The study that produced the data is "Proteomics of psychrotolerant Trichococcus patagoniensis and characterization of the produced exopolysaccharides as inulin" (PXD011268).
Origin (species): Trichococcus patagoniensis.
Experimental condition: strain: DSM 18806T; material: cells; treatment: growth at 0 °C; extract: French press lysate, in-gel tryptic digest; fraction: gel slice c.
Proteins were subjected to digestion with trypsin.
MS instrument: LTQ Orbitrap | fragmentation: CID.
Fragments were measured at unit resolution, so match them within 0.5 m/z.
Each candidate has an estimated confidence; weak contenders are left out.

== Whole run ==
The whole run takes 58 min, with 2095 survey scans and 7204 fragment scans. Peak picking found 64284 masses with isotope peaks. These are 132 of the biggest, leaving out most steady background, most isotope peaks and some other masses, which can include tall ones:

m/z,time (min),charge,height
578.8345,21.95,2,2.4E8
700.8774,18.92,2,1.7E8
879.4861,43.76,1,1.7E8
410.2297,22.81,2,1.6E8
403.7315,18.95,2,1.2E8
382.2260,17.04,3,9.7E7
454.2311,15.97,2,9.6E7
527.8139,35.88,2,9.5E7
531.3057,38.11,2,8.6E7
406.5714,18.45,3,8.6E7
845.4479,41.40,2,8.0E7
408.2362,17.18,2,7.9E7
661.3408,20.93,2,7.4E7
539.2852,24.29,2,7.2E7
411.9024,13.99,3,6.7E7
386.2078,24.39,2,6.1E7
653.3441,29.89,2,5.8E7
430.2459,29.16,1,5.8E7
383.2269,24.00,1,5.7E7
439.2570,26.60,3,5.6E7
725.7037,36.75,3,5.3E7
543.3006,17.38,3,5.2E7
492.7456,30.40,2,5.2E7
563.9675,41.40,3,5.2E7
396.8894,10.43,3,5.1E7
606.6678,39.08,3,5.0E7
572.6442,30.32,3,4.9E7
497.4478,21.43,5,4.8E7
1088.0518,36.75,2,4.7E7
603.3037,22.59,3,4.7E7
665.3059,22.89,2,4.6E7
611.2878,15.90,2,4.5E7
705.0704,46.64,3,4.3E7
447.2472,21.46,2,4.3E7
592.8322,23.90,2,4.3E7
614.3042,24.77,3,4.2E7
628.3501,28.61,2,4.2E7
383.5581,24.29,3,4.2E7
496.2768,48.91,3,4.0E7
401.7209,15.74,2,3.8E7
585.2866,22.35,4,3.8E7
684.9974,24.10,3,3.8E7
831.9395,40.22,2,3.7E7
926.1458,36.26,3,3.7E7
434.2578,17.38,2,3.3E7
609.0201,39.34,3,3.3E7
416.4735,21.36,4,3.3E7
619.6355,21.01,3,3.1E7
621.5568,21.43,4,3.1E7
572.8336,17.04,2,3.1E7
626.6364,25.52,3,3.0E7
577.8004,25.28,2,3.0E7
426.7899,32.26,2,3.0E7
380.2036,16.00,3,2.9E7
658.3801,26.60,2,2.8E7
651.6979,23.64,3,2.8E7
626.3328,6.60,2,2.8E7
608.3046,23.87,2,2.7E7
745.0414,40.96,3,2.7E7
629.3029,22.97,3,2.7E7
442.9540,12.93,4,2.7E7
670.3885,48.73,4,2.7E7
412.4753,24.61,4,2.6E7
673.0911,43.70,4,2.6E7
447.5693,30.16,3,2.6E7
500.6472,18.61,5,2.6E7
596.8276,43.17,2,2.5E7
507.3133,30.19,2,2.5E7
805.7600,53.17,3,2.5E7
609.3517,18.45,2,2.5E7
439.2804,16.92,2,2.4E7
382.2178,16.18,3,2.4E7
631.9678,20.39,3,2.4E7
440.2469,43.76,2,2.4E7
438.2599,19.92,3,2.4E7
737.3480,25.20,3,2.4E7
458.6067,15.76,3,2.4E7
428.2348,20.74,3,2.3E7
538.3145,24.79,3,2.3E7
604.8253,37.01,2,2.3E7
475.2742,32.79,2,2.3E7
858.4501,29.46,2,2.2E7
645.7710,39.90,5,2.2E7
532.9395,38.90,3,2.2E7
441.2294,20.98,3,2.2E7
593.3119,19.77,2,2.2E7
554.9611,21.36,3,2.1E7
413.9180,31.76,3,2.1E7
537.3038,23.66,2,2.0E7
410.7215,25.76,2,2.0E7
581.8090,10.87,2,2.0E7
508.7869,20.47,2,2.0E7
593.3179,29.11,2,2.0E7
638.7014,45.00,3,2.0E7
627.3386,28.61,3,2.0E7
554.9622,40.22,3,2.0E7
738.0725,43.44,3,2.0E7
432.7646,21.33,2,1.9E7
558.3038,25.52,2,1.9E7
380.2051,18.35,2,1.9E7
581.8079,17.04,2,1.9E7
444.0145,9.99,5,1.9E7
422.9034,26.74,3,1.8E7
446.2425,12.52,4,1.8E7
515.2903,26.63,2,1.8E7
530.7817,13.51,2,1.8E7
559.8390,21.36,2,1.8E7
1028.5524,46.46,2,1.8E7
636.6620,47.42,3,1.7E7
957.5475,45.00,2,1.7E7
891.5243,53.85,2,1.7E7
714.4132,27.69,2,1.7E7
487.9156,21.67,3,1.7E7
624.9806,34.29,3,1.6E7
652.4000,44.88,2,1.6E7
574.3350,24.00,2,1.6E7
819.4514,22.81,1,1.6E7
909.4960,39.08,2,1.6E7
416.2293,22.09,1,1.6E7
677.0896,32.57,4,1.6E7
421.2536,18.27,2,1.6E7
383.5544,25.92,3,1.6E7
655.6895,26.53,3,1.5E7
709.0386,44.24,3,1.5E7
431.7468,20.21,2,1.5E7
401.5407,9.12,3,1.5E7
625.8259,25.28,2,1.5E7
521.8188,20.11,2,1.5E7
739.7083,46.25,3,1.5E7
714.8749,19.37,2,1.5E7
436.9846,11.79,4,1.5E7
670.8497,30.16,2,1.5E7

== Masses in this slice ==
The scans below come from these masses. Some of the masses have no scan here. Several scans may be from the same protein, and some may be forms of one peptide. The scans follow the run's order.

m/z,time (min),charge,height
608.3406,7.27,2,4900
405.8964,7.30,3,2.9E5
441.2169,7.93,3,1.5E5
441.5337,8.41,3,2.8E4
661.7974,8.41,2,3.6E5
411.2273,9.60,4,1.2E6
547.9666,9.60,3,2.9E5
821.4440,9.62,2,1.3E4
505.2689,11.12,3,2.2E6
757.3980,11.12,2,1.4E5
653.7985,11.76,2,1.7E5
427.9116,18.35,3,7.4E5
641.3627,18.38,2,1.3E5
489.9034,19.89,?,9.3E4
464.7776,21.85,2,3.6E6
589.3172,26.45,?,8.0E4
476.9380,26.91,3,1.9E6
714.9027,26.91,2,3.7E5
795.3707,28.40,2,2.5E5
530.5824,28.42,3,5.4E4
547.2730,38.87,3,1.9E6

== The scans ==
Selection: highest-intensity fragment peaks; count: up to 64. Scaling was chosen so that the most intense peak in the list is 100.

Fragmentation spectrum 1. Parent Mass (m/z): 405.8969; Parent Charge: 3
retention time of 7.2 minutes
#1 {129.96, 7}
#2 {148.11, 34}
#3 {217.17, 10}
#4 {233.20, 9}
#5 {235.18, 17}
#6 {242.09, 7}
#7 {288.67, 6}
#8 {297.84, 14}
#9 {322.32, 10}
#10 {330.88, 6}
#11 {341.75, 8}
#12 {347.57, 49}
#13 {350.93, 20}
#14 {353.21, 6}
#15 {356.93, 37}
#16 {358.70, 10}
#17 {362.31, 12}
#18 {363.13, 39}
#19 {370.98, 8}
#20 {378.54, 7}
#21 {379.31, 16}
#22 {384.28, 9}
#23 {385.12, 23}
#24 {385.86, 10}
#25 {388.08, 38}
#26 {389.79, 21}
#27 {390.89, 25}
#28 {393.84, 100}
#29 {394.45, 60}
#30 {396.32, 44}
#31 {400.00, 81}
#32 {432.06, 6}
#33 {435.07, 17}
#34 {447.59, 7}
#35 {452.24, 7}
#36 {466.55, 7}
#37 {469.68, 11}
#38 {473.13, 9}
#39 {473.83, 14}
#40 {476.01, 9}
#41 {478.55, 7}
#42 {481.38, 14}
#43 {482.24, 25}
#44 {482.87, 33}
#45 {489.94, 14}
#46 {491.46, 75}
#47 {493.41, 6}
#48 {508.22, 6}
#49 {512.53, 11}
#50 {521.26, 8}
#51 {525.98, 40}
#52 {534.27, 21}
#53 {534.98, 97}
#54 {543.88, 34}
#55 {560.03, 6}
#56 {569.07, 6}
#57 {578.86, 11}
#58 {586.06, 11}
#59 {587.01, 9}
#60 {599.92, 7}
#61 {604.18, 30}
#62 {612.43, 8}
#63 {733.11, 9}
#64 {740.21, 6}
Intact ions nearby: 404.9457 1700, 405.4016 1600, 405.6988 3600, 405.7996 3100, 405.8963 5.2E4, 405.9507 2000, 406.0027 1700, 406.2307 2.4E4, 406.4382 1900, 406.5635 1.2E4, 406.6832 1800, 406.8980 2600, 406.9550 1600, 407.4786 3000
Explained peaks:
129.96	y1-H2O
148.11	y1
235.18	y2
297.84	b5-H2O++
356.93	b9+++
370.98	b6++
400.00	p-H2O+++
435.07	b7++
491.46	b8++
525.98	b9-H2O++
534.98	b9++
604.18	y5
612.43	b5
740.21	b6
Peptide call: RKPTEQKLSE
ID confidence: confident
Protein: Superfamily II DNA/RNA helicase (C8U37_11046, A0A2T5IJX8)

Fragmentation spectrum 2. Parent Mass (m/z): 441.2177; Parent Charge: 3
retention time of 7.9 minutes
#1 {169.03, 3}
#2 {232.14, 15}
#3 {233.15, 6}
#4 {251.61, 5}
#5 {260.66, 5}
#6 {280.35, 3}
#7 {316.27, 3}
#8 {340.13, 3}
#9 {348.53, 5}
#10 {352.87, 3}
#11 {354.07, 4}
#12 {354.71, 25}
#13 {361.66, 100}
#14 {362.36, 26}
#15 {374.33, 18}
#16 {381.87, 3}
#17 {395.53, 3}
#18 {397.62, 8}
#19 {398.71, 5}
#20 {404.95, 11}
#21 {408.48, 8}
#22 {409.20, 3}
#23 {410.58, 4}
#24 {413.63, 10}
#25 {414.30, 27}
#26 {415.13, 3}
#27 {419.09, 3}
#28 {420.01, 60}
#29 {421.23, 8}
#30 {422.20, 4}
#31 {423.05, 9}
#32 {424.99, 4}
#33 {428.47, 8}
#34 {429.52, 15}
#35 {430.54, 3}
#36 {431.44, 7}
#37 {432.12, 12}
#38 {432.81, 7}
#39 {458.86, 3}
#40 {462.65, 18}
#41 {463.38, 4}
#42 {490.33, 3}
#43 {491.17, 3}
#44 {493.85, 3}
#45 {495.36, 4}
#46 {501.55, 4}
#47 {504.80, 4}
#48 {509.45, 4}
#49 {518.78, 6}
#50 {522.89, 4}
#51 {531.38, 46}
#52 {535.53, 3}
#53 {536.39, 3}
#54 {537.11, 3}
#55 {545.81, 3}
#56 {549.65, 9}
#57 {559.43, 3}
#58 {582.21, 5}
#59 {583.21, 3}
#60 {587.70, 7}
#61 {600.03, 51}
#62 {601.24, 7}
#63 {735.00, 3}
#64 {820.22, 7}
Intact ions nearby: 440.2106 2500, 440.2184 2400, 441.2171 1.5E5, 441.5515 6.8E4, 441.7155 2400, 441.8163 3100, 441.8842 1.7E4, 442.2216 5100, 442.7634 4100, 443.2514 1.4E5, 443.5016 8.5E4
Explained peaks:
354.71	y9+++
361.66	y6++
374.33	y3
462.65	y8++
531.38	y9++
600.03	b5
820.22	b7
Peptide call: M(+15.99)LHSDYGKAQR
ID confidence: confident
Protein: Superfamily II DNA/RNA helicase (C8U37_11046, A0A2T5IJX8)

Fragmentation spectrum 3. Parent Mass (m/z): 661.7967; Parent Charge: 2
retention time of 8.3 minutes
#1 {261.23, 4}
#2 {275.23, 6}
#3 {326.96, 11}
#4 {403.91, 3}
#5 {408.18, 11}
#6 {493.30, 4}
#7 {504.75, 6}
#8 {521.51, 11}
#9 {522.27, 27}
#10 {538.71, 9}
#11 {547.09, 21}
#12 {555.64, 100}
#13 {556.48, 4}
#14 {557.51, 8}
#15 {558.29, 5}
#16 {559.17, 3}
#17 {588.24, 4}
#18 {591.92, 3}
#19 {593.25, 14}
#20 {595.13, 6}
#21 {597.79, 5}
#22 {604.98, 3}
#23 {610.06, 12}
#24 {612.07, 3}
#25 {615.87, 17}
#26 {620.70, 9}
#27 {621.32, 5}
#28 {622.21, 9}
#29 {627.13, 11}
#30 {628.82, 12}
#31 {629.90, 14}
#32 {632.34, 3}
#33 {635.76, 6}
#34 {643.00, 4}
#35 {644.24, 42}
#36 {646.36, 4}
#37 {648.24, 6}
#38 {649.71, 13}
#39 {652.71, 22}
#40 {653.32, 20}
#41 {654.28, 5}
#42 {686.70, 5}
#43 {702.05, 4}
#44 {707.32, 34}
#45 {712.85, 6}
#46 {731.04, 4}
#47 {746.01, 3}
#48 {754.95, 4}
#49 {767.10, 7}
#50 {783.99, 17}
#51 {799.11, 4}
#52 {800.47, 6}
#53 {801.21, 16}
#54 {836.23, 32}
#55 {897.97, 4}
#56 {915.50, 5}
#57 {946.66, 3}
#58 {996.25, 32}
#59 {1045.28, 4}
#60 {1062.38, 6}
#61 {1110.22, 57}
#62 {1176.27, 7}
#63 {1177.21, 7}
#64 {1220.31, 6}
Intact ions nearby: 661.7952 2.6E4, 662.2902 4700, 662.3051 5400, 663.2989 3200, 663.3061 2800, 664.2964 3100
Explained peaks:
261.23	y2
326.96	b3
408.18	y3
522.27	y4
555.64	y9++
588.24	a5
593.25	y5
652.71	p-H2O++
707.32	y6
801.21	b7
836.23	y7
996.25	y8
1045.28	b9-NH3
1062.38	b9
1110.22	y9
1176.27	b10
Peptide call: LVNC(+57.02)ENANM(+15.99)NK
ID confidence: confident
Protein: Probable cell division protein WhiA (whiA, A0A2T5IMF3)

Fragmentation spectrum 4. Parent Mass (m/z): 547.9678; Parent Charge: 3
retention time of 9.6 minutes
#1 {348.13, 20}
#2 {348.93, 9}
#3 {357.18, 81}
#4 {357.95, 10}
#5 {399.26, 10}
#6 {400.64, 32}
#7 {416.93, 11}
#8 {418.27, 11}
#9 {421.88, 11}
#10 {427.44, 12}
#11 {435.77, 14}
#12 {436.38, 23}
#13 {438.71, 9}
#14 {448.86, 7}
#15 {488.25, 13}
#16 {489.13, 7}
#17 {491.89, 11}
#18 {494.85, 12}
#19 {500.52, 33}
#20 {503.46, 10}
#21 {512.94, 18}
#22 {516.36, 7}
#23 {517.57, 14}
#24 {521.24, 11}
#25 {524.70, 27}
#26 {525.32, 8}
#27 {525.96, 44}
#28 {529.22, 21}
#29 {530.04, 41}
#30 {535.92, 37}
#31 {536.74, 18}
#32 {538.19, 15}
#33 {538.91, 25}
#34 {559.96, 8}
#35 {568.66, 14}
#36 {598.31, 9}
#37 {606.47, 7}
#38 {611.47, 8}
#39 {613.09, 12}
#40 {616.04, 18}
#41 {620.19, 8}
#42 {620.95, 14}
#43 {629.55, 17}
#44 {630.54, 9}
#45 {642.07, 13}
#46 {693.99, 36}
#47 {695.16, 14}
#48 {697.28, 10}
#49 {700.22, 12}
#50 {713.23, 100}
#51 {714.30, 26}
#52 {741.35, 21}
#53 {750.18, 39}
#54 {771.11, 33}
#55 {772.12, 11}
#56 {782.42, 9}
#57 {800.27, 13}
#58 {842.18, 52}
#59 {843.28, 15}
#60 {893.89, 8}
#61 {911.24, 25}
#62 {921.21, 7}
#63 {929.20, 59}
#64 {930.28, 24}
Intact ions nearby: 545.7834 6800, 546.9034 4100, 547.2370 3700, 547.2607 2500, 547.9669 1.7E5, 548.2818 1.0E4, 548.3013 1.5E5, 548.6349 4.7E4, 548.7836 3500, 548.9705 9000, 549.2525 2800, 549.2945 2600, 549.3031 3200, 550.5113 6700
Explained peaks:
357.18	y7++
400.64	y8++
416.93	y4
500.52	y10++
613.09	b12++
616.04	y6
629.55	y12++
642.07	b6
693.99	y13++
713.23	y7
714.30	y7 isotope
750.18	y14++
771.11	b7
772.12	b7 isotope
800.27	y8
842.18	b8
843.28	b8 isotope
911.24	b9-H2O
929.20	b9
930.28	b9 isotope
Peptide call: AALKEEEASPQAAAKK
ID confidence: confident
Protein: Superfamily II DNA/RNA helicase (C8U37_11046, A0A2T5IJX8)

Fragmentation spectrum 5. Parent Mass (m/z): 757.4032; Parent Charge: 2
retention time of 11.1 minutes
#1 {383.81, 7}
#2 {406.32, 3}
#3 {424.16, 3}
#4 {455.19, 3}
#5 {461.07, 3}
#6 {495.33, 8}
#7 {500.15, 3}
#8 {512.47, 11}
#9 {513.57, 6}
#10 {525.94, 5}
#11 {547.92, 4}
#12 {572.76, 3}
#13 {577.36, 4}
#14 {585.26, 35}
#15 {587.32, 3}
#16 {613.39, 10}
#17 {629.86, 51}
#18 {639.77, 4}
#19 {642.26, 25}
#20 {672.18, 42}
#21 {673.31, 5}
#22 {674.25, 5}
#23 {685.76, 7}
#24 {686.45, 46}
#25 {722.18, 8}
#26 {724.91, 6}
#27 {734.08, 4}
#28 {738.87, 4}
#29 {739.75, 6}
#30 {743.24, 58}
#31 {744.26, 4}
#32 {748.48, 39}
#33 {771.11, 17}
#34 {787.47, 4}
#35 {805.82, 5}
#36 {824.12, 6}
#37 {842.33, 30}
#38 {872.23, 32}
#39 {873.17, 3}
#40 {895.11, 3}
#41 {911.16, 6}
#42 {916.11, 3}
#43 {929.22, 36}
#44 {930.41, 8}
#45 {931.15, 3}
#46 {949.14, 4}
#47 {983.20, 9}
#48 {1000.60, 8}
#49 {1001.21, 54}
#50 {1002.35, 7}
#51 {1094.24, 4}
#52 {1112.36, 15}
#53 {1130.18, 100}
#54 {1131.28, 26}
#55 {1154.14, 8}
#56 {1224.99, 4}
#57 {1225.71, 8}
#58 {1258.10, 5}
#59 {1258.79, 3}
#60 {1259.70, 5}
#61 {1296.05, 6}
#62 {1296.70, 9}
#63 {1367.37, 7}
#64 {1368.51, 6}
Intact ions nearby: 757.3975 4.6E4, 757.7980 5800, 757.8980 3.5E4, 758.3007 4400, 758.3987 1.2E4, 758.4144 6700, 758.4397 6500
Against scan 4, this peptide measures about 128.09 Da lighter. The peaks in common include that scan's b6, b7, b8, b9 and b12++. Moved by the same mass, divided by the ion's charge: that scan's y7 to 585.26 (y6 here), y8 to 672.18 (y7 here), y13++ to 629.86 (y12++ here), y14++ to 686.45 (y13++ here).
Explained peaks:
585.26	y6
613.39	b12++
629.86	y12++
642.26	b6
672.18	y7
673.31	y7 isotope
686.45	y13++
722.18	y14++
743.24	y8
744.26	y8 isotope
748.48	p-H2O++
771.11	b7
824.12	b8-H2O
842.33	b8
872.23	y9
873.17	y9 isotope
911.16	b9-H2O
929.22	b9
930.41	b9 isotope
983.20	y10-H2O
1001.21	y10
1002.35	y10 isotope
1112.36	y11-H2O
1130.18	y11
1131.28	y11 isotope
1296.70	b13
1367.37	b14
1368.51	b14 isotope
Peptide call: AALKEEEASPQAAAK
ID confidence: confident
Protein: Superfamily II DNA/RNA helicase (C8U37_11046, A0A2T5IJX8)

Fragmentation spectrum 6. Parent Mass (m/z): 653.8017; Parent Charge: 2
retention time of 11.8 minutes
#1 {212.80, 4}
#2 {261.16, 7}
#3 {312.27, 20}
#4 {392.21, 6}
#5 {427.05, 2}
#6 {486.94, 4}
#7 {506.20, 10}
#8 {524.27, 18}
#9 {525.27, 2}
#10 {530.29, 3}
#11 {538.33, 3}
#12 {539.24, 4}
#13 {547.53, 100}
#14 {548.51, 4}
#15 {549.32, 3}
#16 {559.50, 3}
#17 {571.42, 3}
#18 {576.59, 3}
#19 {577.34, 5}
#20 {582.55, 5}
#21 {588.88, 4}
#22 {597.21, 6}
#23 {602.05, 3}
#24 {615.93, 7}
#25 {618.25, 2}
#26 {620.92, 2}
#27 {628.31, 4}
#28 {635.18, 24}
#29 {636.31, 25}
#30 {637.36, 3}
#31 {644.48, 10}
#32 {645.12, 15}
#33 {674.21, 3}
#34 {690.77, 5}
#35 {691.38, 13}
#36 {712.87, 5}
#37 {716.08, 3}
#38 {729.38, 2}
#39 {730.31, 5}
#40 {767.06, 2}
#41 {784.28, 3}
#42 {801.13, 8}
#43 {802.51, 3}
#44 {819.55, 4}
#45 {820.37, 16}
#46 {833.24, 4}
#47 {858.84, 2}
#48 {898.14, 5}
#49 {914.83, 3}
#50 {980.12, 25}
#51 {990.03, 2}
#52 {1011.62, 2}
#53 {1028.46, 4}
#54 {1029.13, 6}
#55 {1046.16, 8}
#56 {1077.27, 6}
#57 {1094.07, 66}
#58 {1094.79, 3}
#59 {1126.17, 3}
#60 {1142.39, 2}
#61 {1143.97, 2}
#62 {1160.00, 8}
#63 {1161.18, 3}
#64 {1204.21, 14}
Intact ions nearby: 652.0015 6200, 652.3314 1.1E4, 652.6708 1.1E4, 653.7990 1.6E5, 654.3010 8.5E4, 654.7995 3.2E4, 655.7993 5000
Against scan 3, this peptide measures about 15.99 Da lighter. Shared peaks include scan 3's y2. Moved by the same mass: scan 3's y3 to 392.21, y4 to 506.20, y5 to 577.34, y6 to 691.38, y7 to 820.37.
Explained peaks:
261.16	y2
392.21	y3
506.20	y4
547.53	y9++
577.34	y5
644.48	p-H2O++
674.21	y6-NH3
691.38	y6
730.31	b6
784.28	b7-NH3
820.37	y7
980.12	y8
1028.46	b9-H2O
1094.07	y9
1142.39	b10-H2O
Peptide call: LVNC(+57.02)ENANMNK
ID confidence: confident
Protein: Probable cell division protein WhiA (whiA, A0A2T5IMF3)

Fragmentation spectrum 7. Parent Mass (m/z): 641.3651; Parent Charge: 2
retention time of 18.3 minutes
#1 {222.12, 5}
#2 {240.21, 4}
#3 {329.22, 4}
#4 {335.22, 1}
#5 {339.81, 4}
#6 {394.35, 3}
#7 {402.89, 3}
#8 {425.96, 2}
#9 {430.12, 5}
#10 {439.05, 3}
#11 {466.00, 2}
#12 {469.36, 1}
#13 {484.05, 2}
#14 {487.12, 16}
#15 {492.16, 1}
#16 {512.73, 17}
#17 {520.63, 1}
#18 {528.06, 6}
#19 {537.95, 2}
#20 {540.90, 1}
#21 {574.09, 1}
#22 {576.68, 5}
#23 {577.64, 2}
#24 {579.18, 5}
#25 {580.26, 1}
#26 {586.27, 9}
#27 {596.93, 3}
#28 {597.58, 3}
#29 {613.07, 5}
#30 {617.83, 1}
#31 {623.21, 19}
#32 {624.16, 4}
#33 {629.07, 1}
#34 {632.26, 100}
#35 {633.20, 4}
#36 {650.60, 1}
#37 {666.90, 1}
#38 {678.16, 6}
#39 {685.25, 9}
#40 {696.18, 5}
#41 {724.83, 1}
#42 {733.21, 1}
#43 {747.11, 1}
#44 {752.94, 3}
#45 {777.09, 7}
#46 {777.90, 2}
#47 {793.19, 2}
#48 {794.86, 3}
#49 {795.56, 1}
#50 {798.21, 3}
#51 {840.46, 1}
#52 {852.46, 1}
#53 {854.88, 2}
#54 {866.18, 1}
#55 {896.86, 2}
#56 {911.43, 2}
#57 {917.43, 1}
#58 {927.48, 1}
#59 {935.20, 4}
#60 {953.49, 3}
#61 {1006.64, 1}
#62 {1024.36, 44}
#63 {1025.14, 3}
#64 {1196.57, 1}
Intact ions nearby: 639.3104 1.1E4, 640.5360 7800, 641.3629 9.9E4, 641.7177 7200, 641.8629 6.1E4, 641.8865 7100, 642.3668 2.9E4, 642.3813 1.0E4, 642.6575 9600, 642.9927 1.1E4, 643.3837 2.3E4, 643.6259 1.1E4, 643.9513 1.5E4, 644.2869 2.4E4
Explained peaks:
240.21	b2-H2O
329.22	y3
430.12	y4
466.00	b4-H2O
487.12	y5
512.73	y10++
576.68	y11++
579.18	b5-H2O
586.27	y6
632.26	p-H2O++
678.16	b6-H2O
685.25	y7
696.18	b6
798.21	y8
953.49	b9
1024.36	y10
Peptide call: EKPEIVVGTPGR
ID confidence: confident
Protein: Superfamily II DNA/RNA helicase (C8U37_11046, A0A2T5IJX8)

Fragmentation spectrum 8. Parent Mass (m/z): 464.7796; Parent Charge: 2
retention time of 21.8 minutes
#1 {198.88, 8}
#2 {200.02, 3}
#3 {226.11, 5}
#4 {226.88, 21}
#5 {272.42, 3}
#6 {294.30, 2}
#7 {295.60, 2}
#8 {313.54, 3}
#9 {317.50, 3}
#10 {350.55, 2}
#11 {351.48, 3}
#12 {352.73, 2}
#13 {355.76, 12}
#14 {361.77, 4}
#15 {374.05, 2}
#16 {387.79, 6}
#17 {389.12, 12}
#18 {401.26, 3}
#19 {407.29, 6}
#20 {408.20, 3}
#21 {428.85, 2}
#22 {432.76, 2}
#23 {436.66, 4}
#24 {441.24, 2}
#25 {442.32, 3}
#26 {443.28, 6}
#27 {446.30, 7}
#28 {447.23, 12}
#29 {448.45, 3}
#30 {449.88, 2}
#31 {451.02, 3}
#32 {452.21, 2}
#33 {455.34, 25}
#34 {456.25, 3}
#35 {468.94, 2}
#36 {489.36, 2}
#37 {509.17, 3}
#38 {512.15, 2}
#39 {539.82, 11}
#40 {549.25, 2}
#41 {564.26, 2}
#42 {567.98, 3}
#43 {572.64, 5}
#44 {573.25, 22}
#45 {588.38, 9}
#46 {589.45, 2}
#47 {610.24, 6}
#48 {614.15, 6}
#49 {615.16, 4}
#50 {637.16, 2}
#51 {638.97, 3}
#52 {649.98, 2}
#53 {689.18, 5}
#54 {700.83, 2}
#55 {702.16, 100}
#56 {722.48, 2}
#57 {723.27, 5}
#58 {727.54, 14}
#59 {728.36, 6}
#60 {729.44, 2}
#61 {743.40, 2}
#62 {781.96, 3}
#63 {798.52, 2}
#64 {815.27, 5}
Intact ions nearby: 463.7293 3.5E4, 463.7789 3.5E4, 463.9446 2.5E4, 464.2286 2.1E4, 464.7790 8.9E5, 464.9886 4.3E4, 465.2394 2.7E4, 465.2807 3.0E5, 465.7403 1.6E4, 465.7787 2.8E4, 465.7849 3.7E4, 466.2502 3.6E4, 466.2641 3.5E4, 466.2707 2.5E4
Explained peaks:
226.88	b2
355.76	b3
389.12	y3
455.34	p-H2O++
573.25	y5
702.16	y6
815.27	y7
Peptide call: LLELANQK
ID confidence: confident
Protein: Superfamily II DNA/RNA helicase (C8U37_11046, A0A2T5IJX8)

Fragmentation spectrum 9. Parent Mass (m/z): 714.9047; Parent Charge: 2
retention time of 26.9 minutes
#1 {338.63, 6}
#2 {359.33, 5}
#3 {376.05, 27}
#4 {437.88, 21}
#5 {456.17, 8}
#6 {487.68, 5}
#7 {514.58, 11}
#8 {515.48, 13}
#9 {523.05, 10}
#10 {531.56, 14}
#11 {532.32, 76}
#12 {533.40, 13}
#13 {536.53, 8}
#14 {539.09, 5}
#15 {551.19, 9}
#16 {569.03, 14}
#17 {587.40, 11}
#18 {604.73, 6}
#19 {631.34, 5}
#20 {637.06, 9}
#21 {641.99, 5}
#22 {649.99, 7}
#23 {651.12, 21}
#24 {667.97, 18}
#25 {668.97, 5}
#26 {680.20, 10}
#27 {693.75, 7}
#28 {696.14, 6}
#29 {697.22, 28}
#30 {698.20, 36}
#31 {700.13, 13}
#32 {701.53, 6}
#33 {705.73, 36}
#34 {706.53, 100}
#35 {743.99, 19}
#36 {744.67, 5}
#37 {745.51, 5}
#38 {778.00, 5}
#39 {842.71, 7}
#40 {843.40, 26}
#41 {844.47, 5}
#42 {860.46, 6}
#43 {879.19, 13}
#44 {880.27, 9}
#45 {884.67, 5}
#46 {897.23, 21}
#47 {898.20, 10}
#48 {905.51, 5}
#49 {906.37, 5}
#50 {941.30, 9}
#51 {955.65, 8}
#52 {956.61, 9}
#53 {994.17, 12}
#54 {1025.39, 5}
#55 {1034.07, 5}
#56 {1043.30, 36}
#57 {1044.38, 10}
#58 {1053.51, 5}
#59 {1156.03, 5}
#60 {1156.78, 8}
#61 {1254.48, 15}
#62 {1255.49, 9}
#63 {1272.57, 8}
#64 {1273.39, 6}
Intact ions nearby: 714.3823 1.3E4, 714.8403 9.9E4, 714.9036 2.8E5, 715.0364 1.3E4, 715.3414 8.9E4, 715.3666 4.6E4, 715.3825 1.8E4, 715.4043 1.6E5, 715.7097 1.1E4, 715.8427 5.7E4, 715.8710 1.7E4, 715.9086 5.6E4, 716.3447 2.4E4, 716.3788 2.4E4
Explained peaks:
376.05	y3
437.88	b5-H2O
456.17	b5
532.32	y4
533.40	y4 isotope
551.19	b6-H2O
569.03	b6
587.40	y10++
705.73	p-H2O++
706.53	p-NH3++
879.19	b9-H2O
897.23	b9
898.20	b9 isotope
1025.39	a10
1043.30	y9-NH3
1044.38	y9-NH3 isotope
1053.51	b10
1254.48	b12
1255.49	b12 isotope
1272.57	y11
1273.39	y11 isotope
Peptide call: GVVLSLVNDRNSR
ID confidence: confident
Protein: Superfamily II DNA/RNA helicase (C8U37_11046, A0A2T5IJX8)

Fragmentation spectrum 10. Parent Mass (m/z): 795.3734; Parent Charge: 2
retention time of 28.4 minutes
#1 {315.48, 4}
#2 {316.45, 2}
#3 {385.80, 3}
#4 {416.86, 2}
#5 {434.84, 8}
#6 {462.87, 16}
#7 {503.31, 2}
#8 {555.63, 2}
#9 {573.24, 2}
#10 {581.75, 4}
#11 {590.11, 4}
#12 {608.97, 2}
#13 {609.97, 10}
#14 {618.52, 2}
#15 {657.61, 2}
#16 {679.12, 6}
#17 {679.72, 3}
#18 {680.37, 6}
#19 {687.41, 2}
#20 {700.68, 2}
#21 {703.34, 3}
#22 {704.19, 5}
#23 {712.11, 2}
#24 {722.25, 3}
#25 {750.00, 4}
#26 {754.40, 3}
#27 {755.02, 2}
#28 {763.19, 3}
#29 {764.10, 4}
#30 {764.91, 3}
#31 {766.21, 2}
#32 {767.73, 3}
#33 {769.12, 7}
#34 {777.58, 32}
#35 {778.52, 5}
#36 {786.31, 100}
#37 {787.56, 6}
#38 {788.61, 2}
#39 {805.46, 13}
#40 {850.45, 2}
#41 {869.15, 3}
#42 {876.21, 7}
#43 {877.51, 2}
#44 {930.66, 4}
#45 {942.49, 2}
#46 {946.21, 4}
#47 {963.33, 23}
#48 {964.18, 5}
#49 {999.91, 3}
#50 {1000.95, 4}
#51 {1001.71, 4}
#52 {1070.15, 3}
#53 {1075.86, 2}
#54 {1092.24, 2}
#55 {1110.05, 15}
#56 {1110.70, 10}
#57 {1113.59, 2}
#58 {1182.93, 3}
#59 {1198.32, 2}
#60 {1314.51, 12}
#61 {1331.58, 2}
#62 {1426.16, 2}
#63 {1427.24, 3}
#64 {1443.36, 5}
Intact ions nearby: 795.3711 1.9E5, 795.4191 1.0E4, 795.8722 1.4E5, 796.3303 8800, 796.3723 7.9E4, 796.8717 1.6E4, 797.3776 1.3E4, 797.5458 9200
Explained peaks:
462.87	b4-NH3
555.63	y10++
573.24	y5-NH3
590.11	y5
609.97	b5-NH3
704.19	y6
786.31	p-H2O++
805.46	y7
869.15	b8-NH3
876.21	y8
946.21	y9-NH3
963.33	y9
964.18	y9 isotope
1070.15	b10-NH3
1092.24	y10-H2O
1110.05	y10
1198.32	b11-H2O
1314.51	y12
Peptide call: QM(+15.99)GFFSATNSENLK
ID confidence: confident
Protein: Superfamily II DNA/RNA helicase (C8U37_11046, A0A2T5IJX8)

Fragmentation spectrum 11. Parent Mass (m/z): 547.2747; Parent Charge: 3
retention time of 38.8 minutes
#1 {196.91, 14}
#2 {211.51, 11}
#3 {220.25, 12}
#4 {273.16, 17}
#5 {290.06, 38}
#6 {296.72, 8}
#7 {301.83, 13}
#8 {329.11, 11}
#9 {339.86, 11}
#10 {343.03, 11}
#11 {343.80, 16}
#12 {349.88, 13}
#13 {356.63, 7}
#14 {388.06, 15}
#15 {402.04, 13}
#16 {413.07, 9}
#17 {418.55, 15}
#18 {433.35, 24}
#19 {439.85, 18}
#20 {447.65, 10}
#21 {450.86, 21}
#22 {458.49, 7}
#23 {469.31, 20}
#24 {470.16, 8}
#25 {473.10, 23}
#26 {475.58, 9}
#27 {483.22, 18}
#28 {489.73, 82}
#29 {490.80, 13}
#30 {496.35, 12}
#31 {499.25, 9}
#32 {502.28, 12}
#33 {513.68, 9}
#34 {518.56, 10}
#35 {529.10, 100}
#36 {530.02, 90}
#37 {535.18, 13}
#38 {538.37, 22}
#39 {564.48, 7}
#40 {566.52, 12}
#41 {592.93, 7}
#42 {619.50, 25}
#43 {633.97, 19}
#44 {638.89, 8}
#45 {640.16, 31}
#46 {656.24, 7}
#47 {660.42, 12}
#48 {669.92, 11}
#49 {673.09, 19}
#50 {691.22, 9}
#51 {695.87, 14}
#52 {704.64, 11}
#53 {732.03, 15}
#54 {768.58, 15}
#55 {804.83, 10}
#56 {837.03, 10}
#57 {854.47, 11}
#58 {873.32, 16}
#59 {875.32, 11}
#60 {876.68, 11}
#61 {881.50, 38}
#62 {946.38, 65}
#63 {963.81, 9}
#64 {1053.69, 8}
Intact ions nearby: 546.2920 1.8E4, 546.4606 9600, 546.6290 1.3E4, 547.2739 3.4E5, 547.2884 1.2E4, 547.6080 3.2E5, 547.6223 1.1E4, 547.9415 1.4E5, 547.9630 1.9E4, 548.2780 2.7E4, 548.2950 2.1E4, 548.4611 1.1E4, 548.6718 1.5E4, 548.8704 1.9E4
Explained peaks: no assignments
Peptide call: no confident match

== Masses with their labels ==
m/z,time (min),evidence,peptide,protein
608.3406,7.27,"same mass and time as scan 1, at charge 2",RKPTEQKLSE,Superfamily II DNA/RNA helicase (A0A2T5IJX8)
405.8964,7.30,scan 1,RKPTEQKLSE,Superfamily II DNA/RNA helicase (A0A2T5IJX8)
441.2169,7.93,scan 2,M(+15.99)LHSDYGKAQR,Superfamily II DNA/RNA helicase (A0A2T5IJX8)
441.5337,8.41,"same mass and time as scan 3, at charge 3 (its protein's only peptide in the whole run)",LVNC(+57.02)ENANM(+15.99)NK,whiA (rests on one peptide)
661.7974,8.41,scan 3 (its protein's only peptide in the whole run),LVNC(+57.02)ENANM(+15.99)NK,whiA (rests on one peptide)
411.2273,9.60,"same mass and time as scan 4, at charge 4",AALKEEEASPQAAAKK,Superfamily II DNA/RNA helicase (A0A2T5IJX8)
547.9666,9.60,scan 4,AALKEEEASPQAAAKK,Superfamily II DNA/RNA helicase (A0A2T5IJX8)
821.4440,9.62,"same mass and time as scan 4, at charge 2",AALKEEEASPQAAAKK,Superfamily II DNA/RNA helicase (A0A2T5IJX8)
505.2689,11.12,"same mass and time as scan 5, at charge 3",AALKEEEASPQAAAK,Superfamily II DNA/RNA helicase (A0A2T5IJX8)
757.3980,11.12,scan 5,AALKEEEASPQAAAK,Superfamily II DNA/RNA helicase (A0A2T5IJX8)
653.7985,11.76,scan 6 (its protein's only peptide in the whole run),LVNC(+57.02)ENANMNK,whiA (rests on one peptide)
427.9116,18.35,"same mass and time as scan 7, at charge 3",EKPEIVVGTPGR,Superfamily II DNA/RNA helicase (A0A2T5IJX8)
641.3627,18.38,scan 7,EKPEIVVGTPGR,Superfamily II DNA/RNA helicase (A0A2T5IJX8)
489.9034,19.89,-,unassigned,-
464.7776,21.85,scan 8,LLELANQK,Superfamily II DNA/RNA helicase (A0A2T5IJX8)
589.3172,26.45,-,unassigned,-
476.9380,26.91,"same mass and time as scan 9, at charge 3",GVVLSLVNDRNSR,Superfamily II DNA/RNA helicase (A0A2T5IJX8)
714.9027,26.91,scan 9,GVVLSLVNDRNSR,Superfamily II DNA/RNA helicase (A0A2T5IJX8)
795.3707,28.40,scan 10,QM(+15.99)GFFSATNSENLK,Superfamily II DNA/RNA helicase (A0A2T5IJX8)
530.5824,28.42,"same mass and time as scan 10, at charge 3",QM(+15.99)GFFSATNSENLK,Superfamily II DNA/RNA helicase (A0A2T5IJX8)
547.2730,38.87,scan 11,unassigned,-

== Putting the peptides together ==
- Scans 1, 2, 4, 5, 7, 8, 9 and 10: 8 peptides of Superfamily II DNA/RNA helicase (C8U37_11046, A0A2T5IJX8). These scans cover residues 115-134, 173-186, 264-274, 333-345, 398-413 and 431-440 of its 440 residues.